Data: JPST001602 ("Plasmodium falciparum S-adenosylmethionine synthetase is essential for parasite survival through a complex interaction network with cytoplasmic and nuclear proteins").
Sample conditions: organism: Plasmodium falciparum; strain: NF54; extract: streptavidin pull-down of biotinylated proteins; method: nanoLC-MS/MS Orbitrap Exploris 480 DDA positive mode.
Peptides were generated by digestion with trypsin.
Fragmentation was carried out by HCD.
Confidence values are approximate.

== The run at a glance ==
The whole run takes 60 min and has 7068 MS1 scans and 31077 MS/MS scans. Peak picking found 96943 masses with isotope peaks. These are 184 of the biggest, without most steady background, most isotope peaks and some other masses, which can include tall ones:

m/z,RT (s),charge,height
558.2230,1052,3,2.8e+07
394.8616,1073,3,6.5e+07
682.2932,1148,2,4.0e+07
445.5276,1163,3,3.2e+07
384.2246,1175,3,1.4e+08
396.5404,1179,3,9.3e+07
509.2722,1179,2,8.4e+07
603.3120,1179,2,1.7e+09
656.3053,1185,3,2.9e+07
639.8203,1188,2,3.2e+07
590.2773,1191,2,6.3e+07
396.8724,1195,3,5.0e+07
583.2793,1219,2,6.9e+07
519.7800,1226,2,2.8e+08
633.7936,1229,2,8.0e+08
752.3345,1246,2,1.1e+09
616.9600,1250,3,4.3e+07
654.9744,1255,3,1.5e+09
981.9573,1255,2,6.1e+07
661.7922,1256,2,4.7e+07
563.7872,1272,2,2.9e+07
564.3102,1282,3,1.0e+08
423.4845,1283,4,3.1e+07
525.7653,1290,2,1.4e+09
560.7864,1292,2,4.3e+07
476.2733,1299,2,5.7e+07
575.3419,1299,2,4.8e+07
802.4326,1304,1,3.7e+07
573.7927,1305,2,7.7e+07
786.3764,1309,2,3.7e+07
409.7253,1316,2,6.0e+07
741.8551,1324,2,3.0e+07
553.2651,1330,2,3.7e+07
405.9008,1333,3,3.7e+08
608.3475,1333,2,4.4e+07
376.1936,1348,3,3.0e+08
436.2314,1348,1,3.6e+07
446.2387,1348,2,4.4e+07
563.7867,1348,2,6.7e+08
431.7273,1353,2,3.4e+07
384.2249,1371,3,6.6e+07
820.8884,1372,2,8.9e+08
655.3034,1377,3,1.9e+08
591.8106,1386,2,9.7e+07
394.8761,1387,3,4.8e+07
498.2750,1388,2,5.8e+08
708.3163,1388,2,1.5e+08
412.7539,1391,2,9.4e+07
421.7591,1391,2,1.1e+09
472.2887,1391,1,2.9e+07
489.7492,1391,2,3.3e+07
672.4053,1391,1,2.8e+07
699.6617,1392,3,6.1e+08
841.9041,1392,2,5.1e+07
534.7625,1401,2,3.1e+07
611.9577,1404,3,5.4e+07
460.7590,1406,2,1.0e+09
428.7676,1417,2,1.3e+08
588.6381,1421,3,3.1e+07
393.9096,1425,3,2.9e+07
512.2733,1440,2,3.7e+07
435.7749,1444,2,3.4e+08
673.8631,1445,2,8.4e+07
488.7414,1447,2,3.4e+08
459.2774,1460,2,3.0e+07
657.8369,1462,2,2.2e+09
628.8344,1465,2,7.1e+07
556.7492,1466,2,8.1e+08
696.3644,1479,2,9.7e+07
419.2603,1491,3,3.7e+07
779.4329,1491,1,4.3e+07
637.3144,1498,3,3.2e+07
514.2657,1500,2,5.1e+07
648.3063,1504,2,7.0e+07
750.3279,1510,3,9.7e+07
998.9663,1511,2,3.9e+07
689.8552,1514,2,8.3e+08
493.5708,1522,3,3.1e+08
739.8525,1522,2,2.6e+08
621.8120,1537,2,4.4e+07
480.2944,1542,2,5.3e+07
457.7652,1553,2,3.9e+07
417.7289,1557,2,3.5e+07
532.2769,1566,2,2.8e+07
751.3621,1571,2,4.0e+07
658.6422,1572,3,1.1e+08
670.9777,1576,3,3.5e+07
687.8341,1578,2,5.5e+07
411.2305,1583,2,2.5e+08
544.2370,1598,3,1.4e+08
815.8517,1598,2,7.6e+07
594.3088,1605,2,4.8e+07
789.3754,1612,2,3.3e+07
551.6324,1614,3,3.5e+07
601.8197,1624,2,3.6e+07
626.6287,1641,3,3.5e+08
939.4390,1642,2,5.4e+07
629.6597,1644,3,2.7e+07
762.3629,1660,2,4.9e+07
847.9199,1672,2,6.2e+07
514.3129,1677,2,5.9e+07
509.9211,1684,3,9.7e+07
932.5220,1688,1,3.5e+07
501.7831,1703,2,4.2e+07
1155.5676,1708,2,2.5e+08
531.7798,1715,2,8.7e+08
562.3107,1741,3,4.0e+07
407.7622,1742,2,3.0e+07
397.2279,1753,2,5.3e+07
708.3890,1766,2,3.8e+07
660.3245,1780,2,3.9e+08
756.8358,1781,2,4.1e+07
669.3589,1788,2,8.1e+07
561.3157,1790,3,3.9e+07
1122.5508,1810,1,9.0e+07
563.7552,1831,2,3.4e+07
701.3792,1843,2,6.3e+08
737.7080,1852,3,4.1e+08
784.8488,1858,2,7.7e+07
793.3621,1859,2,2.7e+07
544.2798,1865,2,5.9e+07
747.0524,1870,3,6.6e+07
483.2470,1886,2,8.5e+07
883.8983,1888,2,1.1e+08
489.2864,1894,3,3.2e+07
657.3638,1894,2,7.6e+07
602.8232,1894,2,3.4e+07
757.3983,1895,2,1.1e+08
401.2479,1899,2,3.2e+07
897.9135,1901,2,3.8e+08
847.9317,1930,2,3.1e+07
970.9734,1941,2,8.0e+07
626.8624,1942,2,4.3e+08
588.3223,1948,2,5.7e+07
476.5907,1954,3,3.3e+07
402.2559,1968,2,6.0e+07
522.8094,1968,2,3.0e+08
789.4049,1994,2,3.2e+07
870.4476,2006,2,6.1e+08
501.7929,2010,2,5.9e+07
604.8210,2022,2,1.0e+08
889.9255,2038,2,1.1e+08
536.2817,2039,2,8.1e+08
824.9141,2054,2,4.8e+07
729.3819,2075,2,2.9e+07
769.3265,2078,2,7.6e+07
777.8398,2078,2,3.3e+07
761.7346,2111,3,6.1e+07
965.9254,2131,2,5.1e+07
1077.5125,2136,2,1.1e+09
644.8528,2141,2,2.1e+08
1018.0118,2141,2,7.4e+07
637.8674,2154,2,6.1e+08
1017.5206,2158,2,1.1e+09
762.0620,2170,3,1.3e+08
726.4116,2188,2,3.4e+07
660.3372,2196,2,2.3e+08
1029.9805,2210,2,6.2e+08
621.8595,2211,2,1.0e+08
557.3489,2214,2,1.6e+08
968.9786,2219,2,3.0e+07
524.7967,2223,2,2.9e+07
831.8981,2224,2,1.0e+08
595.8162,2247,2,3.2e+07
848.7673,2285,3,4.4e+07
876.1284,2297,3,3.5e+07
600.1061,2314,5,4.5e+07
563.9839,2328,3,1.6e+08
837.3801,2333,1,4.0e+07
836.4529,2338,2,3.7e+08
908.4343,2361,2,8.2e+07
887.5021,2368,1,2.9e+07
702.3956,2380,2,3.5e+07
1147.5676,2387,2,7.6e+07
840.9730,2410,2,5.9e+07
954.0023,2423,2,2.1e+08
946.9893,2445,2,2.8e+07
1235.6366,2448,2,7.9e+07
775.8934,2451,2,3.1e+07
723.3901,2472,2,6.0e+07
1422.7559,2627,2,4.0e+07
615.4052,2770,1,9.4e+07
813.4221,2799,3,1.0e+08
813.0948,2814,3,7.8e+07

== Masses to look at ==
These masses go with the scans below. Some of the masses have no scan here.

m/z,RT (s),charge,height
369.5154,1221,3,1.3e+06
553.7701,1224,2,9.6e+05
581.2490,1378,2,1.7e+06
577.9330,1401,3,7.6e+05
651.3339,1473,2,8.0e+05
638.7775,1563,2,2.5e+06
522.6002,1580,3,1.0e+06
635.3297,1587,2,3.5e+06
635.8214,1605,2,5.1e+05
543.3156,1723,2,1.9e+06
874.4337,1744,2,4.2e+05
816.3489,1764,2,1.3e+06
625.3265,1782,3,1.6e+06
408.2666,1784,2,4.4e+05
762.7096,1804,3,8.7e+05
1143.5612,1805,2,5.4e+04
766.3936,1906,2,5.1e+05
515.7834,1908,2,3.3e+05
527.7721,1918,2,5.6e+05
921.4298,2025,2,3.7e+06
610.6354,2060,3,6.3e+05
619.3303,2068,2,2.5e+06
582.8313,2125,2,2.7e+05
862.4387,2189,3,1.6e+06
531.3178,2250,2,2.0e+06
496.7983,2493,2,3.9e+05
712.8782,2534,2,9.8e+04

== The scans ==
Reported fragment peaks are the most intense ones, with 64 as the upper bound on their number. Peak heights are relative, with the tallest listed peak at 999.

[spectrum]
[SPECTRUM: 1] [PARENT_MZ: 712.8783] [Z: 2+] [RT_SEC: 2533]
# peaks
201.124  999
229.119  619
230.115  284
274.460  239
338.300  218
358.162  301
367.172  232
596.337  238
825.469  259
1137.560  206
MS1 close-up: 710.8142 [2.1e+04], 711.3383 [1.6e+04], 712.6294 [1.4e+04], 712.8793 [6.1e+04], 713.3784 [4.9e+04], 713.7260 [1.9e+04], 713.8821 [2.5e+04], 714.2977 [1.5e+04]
Identified fragments: a2 (201.124) | b2 (229.119) | y2 (230.115) | b3 (358.162) | y3 (367.172) | y7 (825.469)
Interpretation: DLEIEVVLFHPN
Est. probability: 90%

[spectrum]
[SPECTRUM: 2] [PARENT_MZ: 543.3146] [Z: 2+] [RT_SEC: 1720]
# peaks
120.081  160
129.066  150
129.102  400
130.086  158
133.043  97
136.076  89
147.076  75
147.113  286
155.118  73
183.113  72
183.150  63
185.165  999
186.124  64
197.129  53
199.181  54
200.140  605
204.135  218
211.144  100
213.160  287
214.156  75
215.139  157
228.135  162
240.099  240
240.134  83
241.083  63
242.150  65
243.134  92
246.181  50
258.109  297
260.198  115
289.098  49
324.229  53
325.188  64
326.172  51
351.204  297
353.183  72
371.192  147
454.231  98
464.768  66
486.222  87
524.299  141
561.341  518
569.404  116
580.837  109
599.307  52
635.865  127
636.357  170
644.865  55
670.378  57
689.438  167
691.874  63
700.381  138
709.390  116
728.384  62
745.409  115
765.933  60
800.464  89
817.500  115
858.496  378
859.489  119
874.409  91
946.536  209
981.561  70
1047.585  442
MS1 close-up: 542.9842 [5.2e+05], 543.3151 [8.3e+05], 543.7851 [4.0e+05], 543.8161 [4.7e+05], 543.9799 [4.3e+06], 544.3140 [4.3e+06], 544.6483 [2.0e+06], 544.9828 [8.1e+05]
Identified fragments: y1-H2O (129.102) | y1-NH3 (130.086) | y1 (147.113) | a2 (200.140) | b2 (228.135) | y2 (260.198) | y6-NH3 (728.384) | y6 (745.409) | y7 (858.496)
Interpretation: NIIQEDIIK
Est. probability: 75%
Another precursor seems to contribute: VLEQLTEQKPIFGK [z=3] - y2 (204.135) | b2 (213.160) | y3 (351.204) | y5 (561.341) | y6 (689.438) | y7 (817.500) | y8 (946.536) | y9 (1047.585)

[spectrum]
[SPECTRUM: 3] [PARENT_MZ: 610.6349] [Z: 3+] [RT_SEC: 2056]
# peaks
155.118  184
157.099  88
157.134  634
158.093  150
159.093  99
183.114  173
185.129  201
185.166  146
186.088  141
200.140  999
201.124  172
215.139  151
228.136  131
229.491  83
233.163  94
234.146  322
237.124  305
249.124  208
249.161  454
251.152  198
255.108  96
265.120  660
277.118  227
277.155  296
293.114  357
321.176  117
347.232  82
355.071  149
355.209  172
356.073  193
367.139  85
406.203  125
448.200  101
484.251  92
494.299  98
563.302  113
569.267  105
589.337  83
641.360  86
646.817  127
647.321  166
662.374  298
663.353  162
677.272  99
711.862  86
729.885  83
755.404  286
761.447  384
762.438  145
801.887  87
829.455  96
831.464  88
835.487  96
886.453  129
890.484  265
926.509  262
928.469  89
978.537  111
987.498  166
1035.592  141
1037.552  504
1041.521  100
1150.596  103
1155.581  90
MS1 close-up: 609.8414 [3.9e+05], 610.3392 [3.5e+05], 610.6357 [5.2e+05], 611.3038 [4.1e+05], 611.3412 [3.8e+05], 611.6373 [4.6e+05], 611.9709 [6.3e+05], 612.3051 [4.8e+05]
Identified fragments: a2 (200.140) | b2 (228.136) | y2 (234.146) | y3 (347.232) | internal-HND (367.139) | internal-FYH (448.200) | y4 (494.299) | y5 (641.360) | y11++ (646.817) | y11++ M+1 (647.321) | y13++ (801.887) | y7 (829.455) | y8 (926.509) | y9 (1041.521) | y10 (1155.581)
Interpretation: NIFYHNDPSTFFLSK
Est. probability: 99%
Another precursor seems to contribute: AIFEVVELSSK [z=2] - b2 (185.129) | y6 (662.374) | y7 (761.447) | y8 (890.484) | y9 (1037.552)

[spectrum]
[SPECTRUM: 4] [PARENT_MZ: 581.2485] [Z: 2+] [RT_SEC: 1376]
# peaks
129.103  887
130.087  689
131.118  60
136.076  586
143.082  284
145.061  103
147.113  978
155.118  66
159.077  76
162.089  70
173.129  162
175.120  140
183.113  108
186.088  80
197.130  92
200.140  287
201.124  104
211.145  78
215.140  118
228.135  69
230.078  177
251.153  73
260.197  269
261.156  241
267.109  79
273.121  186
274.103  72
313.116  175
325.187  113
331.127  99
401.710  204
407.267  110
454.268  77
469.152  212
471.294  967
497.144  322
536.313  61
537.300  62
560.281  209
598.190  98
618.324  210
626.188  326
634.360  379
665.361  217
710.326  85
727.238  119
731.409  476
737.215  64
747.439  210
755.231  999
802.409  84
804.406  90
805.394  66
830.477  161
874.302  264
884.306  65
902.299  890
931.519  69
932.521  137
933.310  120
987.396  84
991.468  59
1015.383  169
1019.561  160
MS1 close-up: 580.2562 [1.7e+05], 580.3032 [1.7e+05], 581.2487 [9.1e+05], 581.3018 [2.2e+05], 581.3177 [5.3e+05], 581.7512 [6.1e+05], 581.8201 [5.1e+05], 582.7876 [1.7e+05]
Identified fragments: y1-H2O (129.103) | y1-NH3 (130.087) | y1 (147.113) | y2 (260.197) | y6++ (401.710) | y3 (407.267) | a4 (469.152) | b4 (497.144) | y4 (536.313) | a5 (598.190) | b5 (626.188) | a6 (727.238) | b6-H2O (737.215) | b6 (755.231) | y6 (802.409) | a7 (874.302) | b7 (902.299) | b8 (1015.383)
Interpretation: C(pyrocam)SEHEEFLK
Est. probability: 70%

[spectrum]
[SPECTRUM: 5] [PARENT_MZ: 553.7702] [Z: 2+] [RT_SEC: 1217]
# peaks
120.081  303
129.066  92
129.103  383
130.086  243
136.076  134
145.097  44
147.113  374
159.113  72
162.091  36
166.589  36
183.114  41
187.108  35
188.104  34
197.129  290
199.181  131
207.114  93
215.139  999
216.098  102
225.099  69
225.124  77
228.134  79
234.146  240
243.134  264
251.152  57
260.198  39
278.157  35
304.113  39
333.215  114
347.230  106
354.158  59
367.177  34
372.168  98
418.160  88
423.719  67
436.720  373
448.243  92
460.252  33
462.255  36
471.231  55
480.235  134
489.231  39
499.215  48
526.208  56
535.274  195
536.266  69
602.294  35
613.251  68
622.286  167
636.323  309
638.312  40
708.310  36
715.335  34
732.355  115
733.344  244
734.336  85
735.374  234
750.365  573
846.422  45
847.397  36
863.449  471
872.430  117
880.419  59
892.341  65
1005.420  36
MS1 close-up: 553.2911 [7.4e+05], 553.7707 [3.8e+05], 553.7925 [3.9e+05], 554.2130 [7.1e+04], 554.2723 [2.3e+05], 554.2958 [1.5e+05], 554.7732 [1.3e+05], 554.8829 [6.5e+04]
Identified fragments: imm(F) (120.081) | y1-H2O (129.103) | y1-NH3 (130.086) | y1 (147.113) | a2 (207.114) | y2 (260.198) | y3 (347.230) | b3-H2O (354.158) | b3 (372.168) | y7++ (436.720) | y4 (462.255) | y8-H2O++ (471.231) | y8++ (480.235) | internal-HLC(cam)D (526.208) | y5 (622.286) | y6 (735.374) | y7 (872.430)
Interpretation: FSHLC(cam)DSLK
Est. probability: 99%
Another precursor seems to contribute: EIINTSDVSK [z=2] - y2 (234.146) | b2 (243.134) | y3 (333.215) | y4 (448.243) | y5 (535.274) | y6 (636.323) | y7 (750.365) | y8 (863.449)

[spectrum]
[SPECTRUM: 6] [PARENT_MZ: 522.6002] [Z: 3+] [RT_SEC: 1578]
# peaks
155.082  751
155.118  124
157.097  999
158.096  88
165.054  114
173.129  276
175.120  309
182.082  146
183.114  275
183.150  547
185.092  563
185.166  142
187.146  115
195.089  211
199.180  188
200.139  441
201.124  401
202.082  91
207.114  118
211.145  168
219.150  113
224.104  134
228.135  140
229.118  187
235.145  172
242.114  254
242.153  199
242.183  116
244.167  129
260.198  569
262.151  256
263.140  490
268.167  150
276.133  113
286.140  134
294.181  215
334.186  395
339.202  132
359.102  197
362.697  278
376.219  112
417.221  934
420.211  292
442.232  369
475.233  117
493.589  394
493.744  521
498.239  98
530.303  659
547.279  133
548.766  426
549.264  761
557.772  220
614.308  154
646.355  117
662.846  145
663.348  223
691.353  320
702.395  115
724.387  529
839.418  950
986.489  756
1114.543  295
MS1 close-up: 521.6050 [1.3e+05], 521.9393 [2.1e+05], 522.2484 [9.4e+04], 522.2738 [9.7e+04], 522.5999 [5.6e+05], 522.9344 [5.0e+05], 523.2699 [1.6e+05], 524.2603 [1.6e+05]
Identified fragments: internal-PG (155.082) | a2 (157.097) | y1 (175.120) | internal-PI-CO (183.150) | b2 (185.092) | internal-GH (195.089) | internal-PI (211.145) | b3-H2O (224.104) | b3 (242.114) | internal-GPI (268.167) | internal-QF (276.133) | y6++ (334.186) | internal-PIQ (339.202) | y7++ (362.697) | y4 (417.221) | y8++ (420.211) | y12+++ (442.232) | y14+++ (493.589) | y9++ (493.744) | y5 (530.303) | y10-NH3++ (549.264) | y10++ (557.772) | y11++ (614.308) | y12++ (662.846) | y12++ M+1 (663.348) | y13++ (691.353) | y7 (724.387) | y8 (839.418) | y9 (986.489) | y10 (1114.543)
Interpretation: SPGPIQFN(deam)GHLGNAR
Est. probability: 99%

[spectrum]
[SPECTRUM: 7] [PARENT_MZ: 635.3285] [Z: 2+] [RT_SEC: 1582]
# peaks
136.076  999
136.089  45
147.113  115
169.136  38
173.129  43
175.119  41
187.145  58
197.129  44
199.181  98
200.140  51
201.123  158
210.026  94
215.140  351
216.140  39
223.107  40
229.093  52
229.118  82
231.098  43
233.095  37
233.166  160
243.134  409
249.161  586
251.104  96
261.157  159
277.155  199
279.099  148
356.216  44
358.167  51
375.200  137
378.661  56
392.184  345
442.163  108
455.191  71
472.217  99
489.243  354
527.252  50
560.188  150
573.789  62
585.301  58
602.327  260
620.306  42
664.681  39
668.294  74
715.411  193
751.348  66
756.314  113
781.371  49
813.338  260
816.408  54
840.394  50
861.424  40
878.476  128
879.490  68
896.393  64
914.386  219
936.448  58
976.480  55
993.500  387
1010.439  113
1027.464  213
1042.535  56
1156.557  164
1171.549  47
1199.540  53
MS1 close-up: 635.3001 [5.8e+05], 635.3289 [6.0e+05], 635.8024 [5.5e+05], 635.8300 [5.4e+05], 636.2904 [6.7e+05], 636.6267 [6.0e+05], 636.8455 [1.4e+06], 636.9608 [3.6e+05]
Identified fragments: imm(Y) (136.076) | y1 (147.113) | internal-NN (229.093) | a2 (249.161) | internal-YD-CO (251.104) | y2 (261.157) | b2 (277.155) | internal-YD (279.099) | y3 (375.200) | b3 (392.184) | internal-YDY (442.163) | y4-NH3 (472.217) | y4 (489.243) | y5-NH3 (585.301) | y5 (602.327) | y6 (715.411) | y7 (878.476) | y8-NH3 (976.480) | y8 (993.500) | y9 (1156.557)
Interpretation: IYDYLINNNK
Est. probability: 99%

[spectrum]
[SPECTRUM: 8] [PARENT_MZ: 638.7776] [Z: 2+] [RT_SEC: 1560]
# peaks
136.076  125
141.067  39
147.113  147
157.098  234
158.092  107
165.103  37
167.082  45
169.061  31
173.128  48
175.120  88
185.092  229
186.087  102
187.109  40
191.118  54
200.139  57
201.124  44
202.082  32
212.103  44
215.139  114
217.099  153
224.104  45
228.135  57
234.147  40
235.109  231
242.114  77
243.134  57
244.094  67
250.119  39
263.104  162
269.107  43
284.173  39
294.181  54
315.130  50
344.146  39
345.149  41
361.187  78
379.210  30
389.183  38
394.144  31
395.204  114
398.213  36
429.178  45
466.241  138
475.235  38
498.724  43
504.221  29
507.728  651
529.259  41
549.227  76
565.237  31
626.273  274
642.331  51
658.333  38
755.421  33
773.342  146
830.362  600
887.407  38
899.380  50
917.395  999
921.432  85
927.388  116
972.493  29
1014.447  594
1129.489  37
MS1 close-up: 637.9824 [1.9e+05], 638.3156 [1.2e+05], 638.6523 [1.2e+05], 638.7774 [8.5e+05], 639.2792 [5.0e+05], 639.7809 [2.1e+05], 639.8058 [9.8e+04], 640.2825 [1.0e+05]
Identified fragments: imm(Y) (136.076) | internal-PS-CO (157.098) | y1-NH3 (158.092) | internal-PS-H2O (167.082) | y1 (175.120) | internal-PS (185.092) | internal-PSG-H2O (224.104) | a2 (235.109) | internal-PSG (242.114) | b2 (263.104) | internal-PSGF (389.183) | y3 (395.204) | b4-H2O (429.178) | y4 (466.241) | y9-H2O++ (498.724) | y9++ (507.728) | y10++ (565.237) | y5 (626.273) | y6 (773.342) | y7 (830.362) | y8-H2O (899.380) | y8 (917.395) | y9 (1014.447)
Interpretation: FDPSGFC(cam)AGYR
Est. probability: 99%
Another precursor seems to contribute: NAENISPNTTDLIMNHK [z=3] - y1 (147.113) | b2 (186.087) | y2 (284.173) | b3 (315.130) | y3 (398.213) | y4 (529.259) | y6 (755.421)

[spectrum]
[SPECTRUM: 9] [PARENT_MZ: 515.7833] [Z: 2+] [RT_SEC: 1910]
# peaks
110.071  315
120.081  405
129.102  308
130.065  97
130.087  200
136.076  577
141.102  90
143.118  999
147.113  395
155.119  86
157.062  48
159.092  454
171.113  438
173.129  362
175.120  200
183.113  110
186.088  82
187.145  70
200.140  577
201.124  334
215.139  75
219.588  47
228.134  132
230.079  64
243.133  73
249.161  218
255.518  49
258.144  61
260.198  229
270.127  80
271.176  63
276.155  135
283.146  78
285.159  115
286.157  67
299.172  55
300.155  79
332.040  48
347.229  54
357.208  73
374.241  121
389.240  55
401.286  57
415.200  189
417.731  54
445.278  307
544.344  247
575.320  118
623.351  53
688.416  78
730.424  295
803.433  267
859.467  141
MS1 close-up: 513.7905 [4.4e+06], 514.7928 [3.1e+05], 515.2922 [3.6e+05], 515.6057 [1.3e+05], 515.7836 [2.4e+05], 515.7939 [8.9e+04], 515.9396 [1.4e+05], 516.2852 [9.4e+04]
Identified fragments: y1-H2O (129.102) | y1-NH3 (130.087) | y1 (147.113) | imm(W) (159.092) | a2 (200.140) | b2 (228.134) | y2-H2O (258.144) | y2 (276.155) | y3 (389.240) | internal-DIW (415.200) | y4 (575.320) | y6 (803.433)
Interpretation: NIDIWIEK
Est. probability: 95%

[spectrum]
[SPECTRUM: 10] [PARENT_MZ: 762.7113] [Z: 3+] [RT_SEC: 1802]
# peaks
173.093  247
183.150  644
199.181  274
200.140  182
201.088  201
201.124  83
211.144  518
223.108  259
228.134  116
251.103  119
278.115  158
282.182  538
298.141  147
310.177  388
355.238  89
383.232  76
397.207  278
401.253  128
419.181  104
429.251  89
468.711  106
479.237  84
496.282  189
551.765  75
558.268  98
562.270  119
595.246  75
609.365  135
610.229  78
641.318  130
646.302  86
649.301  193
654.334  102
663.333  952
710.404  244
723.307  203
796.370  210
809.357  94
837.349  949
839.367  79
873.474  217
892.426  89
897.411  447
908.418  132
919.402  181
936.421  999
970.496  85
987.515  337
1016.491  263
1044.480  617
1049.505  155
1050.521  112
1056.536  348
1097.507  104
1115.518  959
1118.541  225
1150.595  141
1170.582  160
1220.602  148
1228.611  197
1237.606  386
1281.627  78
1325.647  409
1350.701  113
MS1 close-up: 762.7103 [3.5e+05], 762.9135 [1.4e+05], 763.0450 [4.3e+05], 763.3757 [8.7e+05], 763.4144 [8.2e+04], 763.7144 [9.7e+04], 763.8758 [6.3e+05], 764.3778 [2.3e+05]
Identified fragments: a2 (200.140) | b2 (228.134) | y2 (310.177) | y3 (397.207) | b7++ (419.181) | b8++ (468.711) | b4 (479.237) | y4 (496.282) | y5 (609.365) | y6 (710.404) | b6 (723.307) | a7 (809.357) | b7 (837.349) | b14++ (839.367) | y7 (873.474) | b8-NH3 (919.402) | b8 (936.421) | y8-NH3 (970.496) | y8 (987.515) | b9 (1049.505) | b10-H2O (1118.541) | y9 (1150.595) | y10-NH3 (1220.602) | y10 (1237.606) | y11 (1350.701)
Interpretation: NINHEDNVISYNYTLVSYK
Est. probability: 99%

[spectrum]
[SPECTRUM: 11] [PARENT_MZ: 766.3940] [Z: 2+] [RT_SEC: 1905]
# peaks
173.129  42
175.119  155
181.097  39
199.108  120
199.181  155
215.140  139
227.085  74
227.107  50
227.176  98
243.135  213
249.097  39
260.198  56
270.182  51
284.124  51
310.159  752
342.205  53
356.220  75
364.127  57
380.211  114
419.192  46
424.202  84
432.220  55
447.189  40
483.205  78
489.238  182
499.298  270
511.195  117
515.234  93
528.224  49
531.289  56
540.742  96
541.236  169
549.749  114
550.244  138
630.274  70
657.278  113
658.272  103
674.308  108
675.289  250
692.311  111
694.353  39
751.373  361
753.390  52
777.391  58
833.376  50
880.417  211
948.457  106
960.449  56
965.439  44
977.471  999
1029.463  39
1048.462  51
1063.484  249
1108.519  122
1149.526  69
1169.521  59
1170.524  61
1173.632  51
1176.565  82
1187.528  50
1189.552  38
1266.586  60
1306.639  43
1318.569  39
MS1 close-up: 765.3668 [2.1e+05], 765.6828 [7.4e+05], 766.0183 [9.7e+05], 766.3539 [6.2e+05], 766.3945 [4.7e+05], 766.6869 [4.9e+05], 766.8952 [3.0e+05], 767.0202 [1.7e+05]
Identified fragments: y1 (175.119) | a2 (215.140) | b2 (243.135) | b3 (356.220) | y4 (499.298) | y6 (777.391) | y8 (948.457) | y9 (1063.484) | y10 (1176.565)
Interpretation: ELLIDGNYDPINR
Est. probability: 99%

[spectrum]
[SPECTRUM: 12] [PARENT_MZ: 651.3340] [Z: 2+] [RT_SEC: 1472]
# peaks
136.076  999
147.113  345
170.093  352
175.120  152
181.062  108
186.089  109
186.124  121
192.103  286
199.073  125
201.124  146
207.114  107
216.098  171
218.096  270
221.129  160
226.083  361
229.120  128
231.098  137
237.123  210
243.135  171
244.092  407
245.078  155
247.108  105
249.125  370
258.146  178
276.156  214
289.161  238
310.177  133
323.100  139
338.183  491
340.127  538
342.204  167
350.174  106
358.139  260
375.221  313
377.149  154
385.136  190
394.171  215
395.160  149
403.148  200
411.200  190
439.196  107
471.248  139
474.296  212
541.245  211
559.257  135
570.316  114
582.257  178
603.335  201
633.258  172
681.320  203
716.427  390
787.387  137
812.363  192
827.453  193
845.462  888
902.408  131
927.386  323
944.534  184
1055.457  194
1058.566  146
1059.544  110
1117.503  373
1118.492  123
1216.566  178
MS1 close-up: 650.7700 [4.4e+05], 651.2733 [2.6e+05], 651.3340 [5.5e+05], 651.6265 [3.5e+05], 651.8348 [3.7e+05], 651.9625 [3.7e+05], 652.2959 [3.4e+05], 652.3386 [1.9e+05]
Identified fragments: y1 (147.113) | a2 (216.098) | b2-H2O (226.083) | b2 (244.092) | y2-H2O (258.146) | y2 (276.156) | b3-H2O (340.127) | internal-VEL (342.204) | b3 (358.139) | y3 (375.221) | b4-H2O (439.196) | internal-VELE (471.248) | y4 (474.296) | y5 (603.335) | b6-H2O (681.320) | y6 (716.427) | y7-H2O (827.453) | y7 (845.462) | y8 (944.534) | y9 (1058.566)
Interpretation: ENNVELEVVEK
Est. probability: 99%

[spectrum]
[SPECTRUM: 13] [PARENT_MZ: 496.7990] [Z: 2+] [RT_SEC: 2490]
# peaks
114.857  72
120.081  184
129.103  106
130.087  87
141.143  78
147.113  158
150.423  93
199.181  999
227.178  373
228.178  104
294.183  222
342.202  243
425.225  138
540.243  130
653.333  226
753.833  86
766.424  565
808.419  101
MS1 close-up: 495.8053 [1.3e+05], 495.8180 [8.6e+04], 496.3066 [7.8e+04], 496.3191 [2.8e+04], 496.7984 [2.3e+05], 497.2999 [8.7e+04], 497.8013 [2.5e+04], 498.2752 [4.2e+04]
Identified fragments: imm(F) (120.081) | y1-H2O (129.103) | y1-NH3 (130.087) | y1 (147.113) | a2 (199.181) | b2 (227.178) | y2 (294.183) | internal-ILD (342.202) | y3 (425.225) | y4 (540.243) | y5 (653.333) | y6 (766.424)
Interpretation: IIILDMFK
Est. probability: 99%

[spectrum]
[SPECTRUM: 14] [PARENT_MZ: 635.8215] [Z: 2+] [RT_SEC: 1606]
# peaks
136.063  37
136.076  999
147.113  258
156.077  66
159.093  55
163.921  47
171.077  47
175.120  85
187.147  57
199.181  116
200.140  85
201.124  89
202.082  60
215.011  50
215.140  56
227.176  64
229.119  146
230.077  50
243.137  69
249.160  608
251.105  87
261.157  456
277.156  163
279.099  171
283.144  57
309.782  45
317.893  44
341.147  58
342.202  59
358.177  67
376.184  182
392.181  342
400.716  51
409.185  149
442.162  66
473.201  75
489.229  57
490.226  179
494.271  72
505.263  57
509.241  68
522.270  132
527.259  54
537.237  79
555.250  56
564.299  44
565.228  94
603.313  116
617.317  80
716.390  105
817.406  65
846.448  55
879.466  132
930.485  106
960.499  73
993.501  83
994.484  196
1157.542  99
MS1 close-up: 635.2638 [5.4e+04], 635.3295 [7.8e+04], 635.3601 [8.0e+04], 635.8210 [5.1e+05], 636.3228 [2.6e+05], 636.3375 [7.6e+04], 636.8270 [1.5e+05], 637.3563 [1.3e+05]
Compared with scan 7, this peptide measures about 0.99 Da heavier. The peaks in common include scan 7's b2, b3, y1 and y2. Shifted by that mass: scan 7's y3 to 376.184, y4 to 490.226, y5 to 603.313, y6 to 716.390, y7 to 879.466.
Identified fragments: imm(Y) (136.076) | y1 (147.113) | internal-LI-CO (199.181) | internal-NN(deam)-CO (202.082) | internal-LI (227.176) | internal-NN(deam) (230.077) | a2 (249.160) | internal-YD-CO (251.105) | y2 (261.157) | b2 (277.156) | internal-YD (279.099) | y3 (376.184) | b3 (392.181) | internal-YDY (442.162) | y4-NH3 (473.201) | y8-NH3++ (489.229) | y4 (490.226) | b4-H2O (537.237) | b4 (555.250) | y5 (603.313) | y6 (716.390) | y7 (879.466) | y8 (994.484) | y9 (1157.542)
Interpretation: IYDYLINN(deam)NK
Est. probability: 85%
Other possibilities: IYDYLINNN(deam)K - 15%
Localization is not certain.

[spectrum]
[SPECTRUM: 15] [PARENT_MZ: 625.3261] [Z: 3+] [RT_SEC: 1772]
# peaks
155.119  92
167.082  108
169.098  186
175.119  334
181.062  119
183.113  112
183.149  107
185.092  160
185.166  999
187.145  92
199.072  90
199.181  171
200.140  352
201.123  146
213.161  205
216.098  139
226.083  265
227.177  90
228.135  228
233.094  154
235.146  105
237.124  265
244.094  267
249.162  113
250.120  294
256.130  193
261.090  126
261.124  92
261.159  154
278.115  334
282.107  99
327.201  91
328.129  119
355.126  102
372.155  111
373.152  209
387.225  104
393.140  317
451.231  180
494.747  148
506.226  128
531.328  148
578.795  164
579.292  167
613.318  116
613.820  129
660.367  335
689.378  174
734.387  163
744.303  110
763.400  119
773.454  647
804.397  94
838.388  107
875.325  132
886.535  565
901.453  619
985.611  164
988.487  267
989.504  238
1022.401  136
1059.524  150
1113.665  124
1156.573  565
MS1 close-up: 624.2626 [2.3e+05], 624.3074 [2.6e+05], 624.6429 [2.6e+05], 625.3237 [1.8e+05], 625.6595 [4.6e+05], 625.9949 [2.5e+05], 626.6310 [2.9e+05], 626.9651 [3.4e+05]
Identified fragments: y1 (175.119) | a2 (185.166) | b2 (213.161) | internal-PAS (256.130) | b3 (327.201) | internal-NYD (393.140) | y7++ (451.231) | y8++ (494.747) | internal-INYD (506.226) | y10++ (578.795) | y10++ M+1 (579.292) | y5 (689.378) | y6 (804.397) | y7 (901.453) | y8 (988.487) | y9 (1059.524) | y10 (1156.573)
Interpretation: VINYDLPASPDTYIHR
Est. probability: 90%

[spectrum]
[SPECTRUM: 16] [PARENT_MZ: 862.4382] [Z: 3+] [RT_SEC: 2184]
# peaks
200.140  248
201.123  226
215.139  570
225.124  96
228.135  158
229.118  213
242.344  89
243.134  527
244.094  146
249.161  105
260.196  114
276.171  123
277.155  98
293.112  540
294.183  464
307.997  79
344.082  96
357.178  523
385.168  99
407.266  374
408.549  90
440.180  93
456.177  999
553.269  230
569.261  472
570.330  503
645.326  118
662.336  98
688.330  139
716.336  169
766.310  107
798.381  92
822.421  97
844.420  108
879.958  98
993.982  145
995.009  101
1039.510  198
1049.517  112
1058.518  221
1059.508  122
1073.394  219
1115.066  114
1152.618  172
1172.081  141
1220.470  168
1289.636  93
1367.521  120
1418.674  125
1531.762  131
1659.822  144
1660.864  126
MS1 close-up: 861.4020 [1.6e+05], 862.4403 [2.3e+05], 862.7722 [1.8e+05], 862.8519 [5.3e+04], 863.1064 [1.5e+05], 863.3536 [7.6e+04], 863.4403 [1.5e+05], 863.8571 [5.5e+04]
Identified fragments: a2 (215.139) | b2-H2O (225.124) | b2 (243.134) | y2 (260.196) | b3 (357.178) | y10++ (645.326) | y14++ (879.958) | y16++ (993.982) | y8 (1039.510) | y17-H2O++ (1049.517) | y17++ (1058.518) | y18++ (1115.066) | y9 (1152.618) | y19++ (1172.081) | y10 (1289.636) | y11 (1418.674) | y12 (1531.762) | y13 (1659.822)
Interpretation: LENLENNVQLEHLELYENMIK
Est. probability: 99%

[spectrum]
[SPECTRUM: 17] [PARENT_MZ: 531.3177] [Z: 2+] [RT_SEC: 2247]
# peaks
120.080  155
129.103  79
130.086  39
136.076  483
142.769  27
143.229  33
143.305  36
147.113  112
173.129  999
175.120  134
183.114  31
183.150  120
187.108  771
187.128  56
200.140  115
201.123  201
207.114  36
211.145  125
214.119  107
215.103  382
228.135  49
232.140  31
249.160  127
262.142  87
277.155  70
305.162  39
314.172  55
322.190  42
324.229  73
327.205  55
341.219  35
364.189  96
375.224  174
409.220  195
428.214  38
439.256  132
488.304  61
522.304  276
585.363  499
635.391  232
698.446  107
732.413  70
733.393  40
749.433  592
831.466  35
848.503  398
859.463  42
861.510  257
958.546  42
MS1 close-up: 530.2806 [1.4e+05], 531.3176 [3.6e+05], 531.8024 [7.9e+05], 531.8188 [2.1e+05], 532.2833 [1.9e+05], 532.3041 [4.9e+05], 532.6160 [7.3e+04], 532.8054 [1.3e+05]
Identified fragments: y1-H2O (129.103) | y1-NH3 (130.086) | imm(Y) (136.076) | y1 (147.113) | a2 (173.129) | b2-H2O (183.114) | internal-LP-CO (183.150) | b2 (201.123) | internal-LP (211.145) | internal-LY-CO (249.160) | y2 (262.142) | internal-LY (277.155) | internal-LPI (324.229) | b3 (364.189) | y3 (375.224) | internal-PILD (439.256) | y4 (488.304) | y5 (585.363) | y6 (698.446) | y7 (861.510)
Interpretation: SLYLPILDK
Est. probability: 99%
Another precursor seems to contribute: DVVNLLSFR [z=2] - y1 (175.120) | b2 (215.103) | b3 (314.172) | y2 (322.190) | y3 (409.220) | b4 (428.214) | y4 (522.304) | y5 (635.391) | y6 (749.433) | y7 (848.503)

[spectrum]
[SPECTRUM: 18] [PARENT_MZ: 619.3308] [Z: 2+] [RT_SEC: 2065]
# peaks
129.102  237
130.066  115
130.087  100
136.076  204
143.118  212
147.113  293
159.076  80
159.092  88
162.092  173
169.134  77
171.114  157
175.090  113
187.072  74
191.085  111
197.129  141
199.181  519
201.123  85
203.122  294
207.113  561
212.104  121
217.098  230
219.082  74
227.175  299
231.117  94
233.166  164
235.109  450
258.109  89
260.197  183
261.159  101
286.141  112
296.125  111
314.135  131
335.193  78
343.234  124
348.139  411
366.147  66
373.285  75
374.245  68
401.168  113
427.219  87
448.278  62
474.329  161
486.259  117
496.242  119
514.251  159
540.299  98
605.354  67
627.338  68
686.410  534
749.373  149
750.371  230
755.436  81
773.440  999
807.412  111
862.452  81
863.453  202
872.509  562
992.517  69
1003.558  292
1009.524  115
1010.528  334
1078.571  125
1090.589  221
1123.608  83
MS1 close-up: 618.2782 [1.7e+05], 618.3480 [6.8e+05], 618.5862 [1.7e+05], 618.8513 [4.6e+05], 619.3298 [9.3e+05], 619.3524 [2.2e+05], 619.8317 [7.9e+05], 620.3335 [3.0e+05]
Identified fragments: y1-H2O (129.102) | y1-NH3 (130.087) | y1 (147.113) | internal-SM-CO (191.085) | internal-MV-CO (203.122) | a2 (207.113) | b2-H2O (217.098) | internal-SM (219.082) | internal-MV (231.117) | b2 (235.109) | y2 (260.197) | internal-PDT-H2O (296.125) | internal-PDT (314.135) | y6-NH3++ (335.193) | b3-H2O (348.139) | b3 (366.147) | y3 (373.285) | internal-SPDT (401.168) | internal-PDTI (427.219) | y4 (474.329) | y6 (686.410) | y7-H2O (755.436) | y7 (773.440) | y8 (872.509) | y9 (1003.558) | y10 (1090.589)
Interpretation: FSMVSPDTILK
Est. probability: 99%
Another precursor seems to contribute: ILFLEGDISTK [z=2] - b2 (227.175) | b3 (374.245) | y4 (448.278) | y7 (749.373) | y8 (862.452) | y9 (1009.524)

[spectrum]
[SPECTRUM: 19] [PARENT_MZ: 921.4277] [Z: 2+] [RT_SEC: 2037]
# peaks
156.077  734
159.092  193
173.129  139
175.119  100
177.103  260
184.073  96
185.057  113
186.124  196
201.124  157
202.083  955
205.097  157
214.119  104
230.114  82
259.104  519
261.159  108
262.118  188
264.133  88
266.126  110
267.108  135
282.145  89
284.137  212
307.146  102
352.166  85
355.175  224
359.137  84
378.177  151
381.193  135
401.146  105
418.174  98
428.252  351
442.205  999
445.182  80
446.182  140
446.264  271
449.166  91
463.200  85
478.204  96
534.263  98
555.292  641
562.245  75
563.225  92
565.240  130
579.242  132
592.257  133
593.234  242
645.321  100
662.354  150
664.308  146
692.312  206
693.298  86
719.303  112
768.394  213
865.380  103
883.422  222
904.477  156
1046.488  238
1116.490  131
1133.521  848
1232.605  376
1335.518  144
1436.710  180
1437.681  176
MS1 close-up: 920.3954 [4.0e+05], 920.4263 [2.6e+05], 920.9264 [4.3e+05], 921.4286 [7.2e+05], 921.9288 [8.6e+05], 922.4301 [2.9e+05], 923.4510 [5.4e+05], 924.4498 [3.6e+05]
Identified fragments: y1 (156.077) | internal-IS-CO (173.129) | internal-GF-CO (177.103) | b2-H2O (184.073) | b2-NH3 (185.057) | internal-NV-CO (186.124) | internal-IS (201.124) | b2 (202.083) | internal-GF (205.097) | internal-NV (214.119) | b3 (259.104) | internal-GFG (262.118) | y2-H2O (266.126) | y2-NH3 (267.108) | y2 (284.137) | internal-FGF (352.166) | y3 (355.175) | y4 (442.205) | b5-H2O (445.182) | b5 (463.200) | y5 (555.292) | b6-H2O (592.257) | b6-NH3 (593.234) | b7-NH3 (692.312) | y7 (768.394) | y8 (883.422) | y9 (1046.488) | y10-NH3 (1116.490) | y10 (1133.521) | y11 (1232.605)
Interpretation: NSGFGFVSYDNVISAQH
Est. probability: 99%

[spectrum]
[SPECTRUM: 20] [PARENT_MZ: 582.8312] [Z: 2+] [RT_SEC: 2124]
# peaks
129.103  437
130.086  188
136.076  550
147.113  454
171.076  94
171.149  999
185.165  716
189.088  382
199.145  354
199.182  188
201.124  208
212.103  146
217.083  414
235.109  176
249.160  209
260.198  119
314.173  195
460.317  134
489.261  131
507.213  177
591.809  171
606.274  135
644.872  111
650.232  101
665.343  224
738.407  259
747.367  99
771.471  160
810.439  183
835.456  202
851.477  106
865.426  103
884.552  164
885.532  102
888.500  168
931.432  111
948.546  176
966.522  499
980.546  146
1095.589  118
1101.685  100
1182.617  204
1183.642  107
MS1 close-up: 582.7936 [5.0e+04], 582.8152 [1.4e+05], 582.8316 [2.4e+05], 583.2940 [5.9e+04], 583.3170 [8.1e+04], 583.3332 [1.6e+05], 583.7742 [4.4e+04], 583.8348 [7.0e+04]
Identified fragments: y1-H2O (129.103) | y1-NH3 (130.086) | imm(Y) (136.076) | y1 (147.113) | a2 (171.149) | b2 (199.145) | b3 (314.173) | y4 (460.317) | internal-DIYD (507.213) | y6 (738.407) | y7 (851.477) | y8 (966.522)
Interpretation: VVDIYDVLTK
Est. probability: 98%

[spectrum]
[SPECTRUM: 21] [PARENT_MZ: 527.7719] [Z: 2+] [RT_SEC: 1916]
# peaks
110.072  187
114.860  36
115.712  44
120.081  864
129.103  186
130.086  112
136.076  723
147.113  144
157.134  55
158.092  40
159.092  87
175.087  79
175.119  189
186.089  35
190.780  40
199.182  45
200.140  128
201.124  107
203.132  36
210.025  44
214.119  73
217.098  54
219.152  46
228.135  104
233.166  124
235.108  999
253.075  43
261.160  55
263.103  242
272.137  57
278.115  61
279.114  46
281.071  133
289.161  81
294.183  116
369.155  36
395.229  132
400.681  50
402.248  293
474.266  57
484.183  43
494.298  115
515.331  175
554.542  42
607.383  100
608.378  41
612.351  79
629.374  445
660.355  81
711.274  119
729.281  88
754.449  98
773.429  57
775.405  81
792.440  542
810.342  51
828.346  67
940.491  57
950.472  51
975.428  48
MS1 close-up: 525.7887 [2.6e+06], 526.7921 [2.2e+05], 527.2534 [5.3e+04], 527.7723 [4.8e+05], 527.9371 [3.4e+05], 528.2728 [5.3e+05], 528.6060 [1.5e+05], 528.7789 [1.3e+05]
Identified fragments: imm(F) (120.081) | imm(Y) (136.076) | y1-NH3 (158.092) | y1 (175.119) | internal-NI-CO (200.140) | internal-NI (228.135) | a2 (235.108) | b2 (263.103) | y2-NH3 (272.137) | internal-YN (278.115) | y2 (289.161) | y3 (402.248) | y4 (515.331) | y5-NH3 (612.351) | y5 (629.374) | y6-NH3 (775.405) | y6 (792.440)
Interpretation: DFYNILNR
Est. probability: 99%
Another precursor seems to contribute: GSDHSTGSVFIVTFK [z=3] - y1 (147.113) | y2 (294.183) | y3 (395.229) | b5 (484.183) | y4 (494.298) | y5 (607.383) | b8 (729.281) | y6 (754.449) | b9 (828.346)

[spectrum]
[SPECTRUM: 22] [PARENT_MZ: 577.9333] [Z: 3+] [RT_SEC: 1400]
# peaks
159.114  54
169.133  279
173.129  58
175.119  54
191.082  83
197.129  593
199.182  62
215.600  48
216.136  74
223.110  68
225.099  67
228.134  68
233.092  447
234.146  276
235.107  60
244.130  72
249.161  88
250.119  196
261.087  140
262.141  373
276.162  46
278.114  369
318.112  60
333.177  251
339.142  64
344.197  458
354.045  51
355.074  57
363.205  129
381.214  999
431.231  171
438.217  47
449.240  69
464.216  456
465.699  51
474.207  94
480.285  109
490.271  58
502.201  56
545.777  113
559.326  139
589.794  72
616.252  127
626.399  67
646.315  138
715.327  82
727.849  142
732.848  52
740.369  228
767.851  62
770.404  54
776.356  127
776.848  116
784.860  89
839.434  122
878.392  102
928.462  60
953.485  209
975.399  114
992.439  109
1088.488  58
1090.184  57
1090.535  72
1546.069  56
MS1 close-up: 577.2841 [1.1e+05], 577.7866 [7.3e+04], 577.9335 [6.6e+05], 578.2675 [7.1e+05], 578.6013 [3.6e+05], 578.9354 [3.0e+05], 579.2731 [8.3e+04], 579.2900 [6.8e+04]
Identified fragments: y2-H2O (244.130) | a2 (250.119) | b2-NH3 (261.087) | y2 (262.141) | b2 (278.114) | internal-MAD (318.112) | y3 (333.177) | internal-NSH (339.142) | y4 (464.216) | internal-NVYI (490.271) | y9++ (545.777) | y11++ (646.315) | y12++ (727.849) | y6 (740.369) | y13-NH3++ (776.356) | y13++ (784.860) | y7 (839.434) | y8 (953.485) | b8-NH3 (975.399) | b8 (992.439) | y9 (1090.535)
Interpretation: YNYNSHNVYIMADK
Est. probability: 99%

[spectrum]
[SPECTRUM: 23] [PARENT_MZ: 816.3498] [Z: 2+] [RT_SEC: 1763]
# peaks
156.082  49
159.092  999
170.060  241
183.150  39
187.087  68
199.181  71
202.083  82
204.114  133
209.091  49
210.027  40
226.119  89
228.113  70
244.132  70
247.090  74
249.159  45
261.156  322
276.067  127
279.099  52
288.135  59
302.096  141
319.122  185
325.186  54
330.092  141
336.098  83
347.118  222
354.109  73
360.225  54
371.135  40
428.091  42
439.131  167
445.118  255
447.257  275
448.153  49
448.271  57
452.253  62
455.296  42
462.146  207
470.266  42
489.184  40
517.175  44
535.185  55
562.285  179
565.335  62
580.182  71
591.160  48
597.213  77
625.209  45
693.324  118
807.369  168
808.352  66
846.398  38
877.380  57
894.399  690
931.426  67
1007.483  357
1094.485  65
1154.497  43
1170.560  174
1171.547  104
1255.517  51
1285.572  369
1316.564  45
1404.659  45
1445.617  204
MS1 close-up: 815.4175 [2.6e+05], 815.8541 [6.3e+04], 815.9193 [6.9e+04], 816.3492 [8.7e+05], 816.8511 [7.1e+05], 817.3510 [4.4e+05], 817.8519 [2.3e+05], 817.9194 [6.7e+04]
Identified fragments: imm(W) (159.092) | internal-SN (202.083) | y2-NH3 (244.132) | y2 (261.156) | internal-C(cam)D (276.067) | internal-DY (279.099) | a2 (319.122) | b2 (347.118) | y3 (360.225) | internal-C(cam)DY (439.131) | y4 (447.257) | internal-SNMD (448.153) | b3 (462.146) | y5 (562.285) | a4 (597.213) | b4 (625.209) | y6 (693.324) | y7 (807.369) | y8-NH3 (877.380) | y8 (894.399) | y9 (1007.483) | y11 (1285.572) | y12 (1445.617)
Interpretation: WC(cam)DYLSNMDSVNK
Est. probability: 99%

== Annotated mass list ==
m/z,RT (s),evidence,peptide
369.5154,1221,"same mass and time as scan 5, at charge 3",FSHLC(cam)DSLK
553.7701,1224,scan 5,FSHLC(cam)DSLK
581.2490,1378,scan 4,C(pyrocam)SEHEEFLK (uncertain)
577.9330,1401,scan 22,YNYNSHNVYIMADK
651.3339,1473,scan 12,ENNVELEVVEK
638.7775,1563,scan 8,FDPSGFC(cam)AGYR
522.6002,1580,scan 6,SPGPIQFN(deam)GHLGNAR
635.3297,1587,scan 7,IYDYLINNNK
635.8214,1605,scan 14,IYDYLINN(deam)NK (site uncertain)
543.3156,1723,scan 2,NIIQEDIIK (uncertain)
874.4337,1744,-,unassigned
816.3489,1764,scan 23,WC(cam)DYLSNMDSVNK
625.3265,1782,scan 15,VINYDLPASPDTYIHR
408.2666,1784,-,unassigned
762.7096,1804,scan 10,NINHEDNVISYNYTLVSYK
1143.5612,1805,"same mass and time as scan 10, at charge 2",NINHEDNVISYNYTLVSYK
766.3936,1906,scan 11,ELLIDGNYDPINR
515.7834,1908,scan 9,NIDIWIEK
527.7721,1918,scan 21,DFYNILNR
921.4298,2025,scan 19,NSGFGFVSYDNVISAQH
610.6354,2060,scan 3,NIFYHNDPSTFFLSK
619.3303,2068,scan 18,FSMVSPDTILK
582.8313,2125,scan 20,VVDIYDVLTK
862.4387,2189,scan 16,LENLENNVQLEHLELYENMIK
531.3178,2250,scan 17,SLYLPILDK
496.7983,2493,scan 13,IIILDMFK
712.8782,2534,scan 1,DLEIEVVLFHPN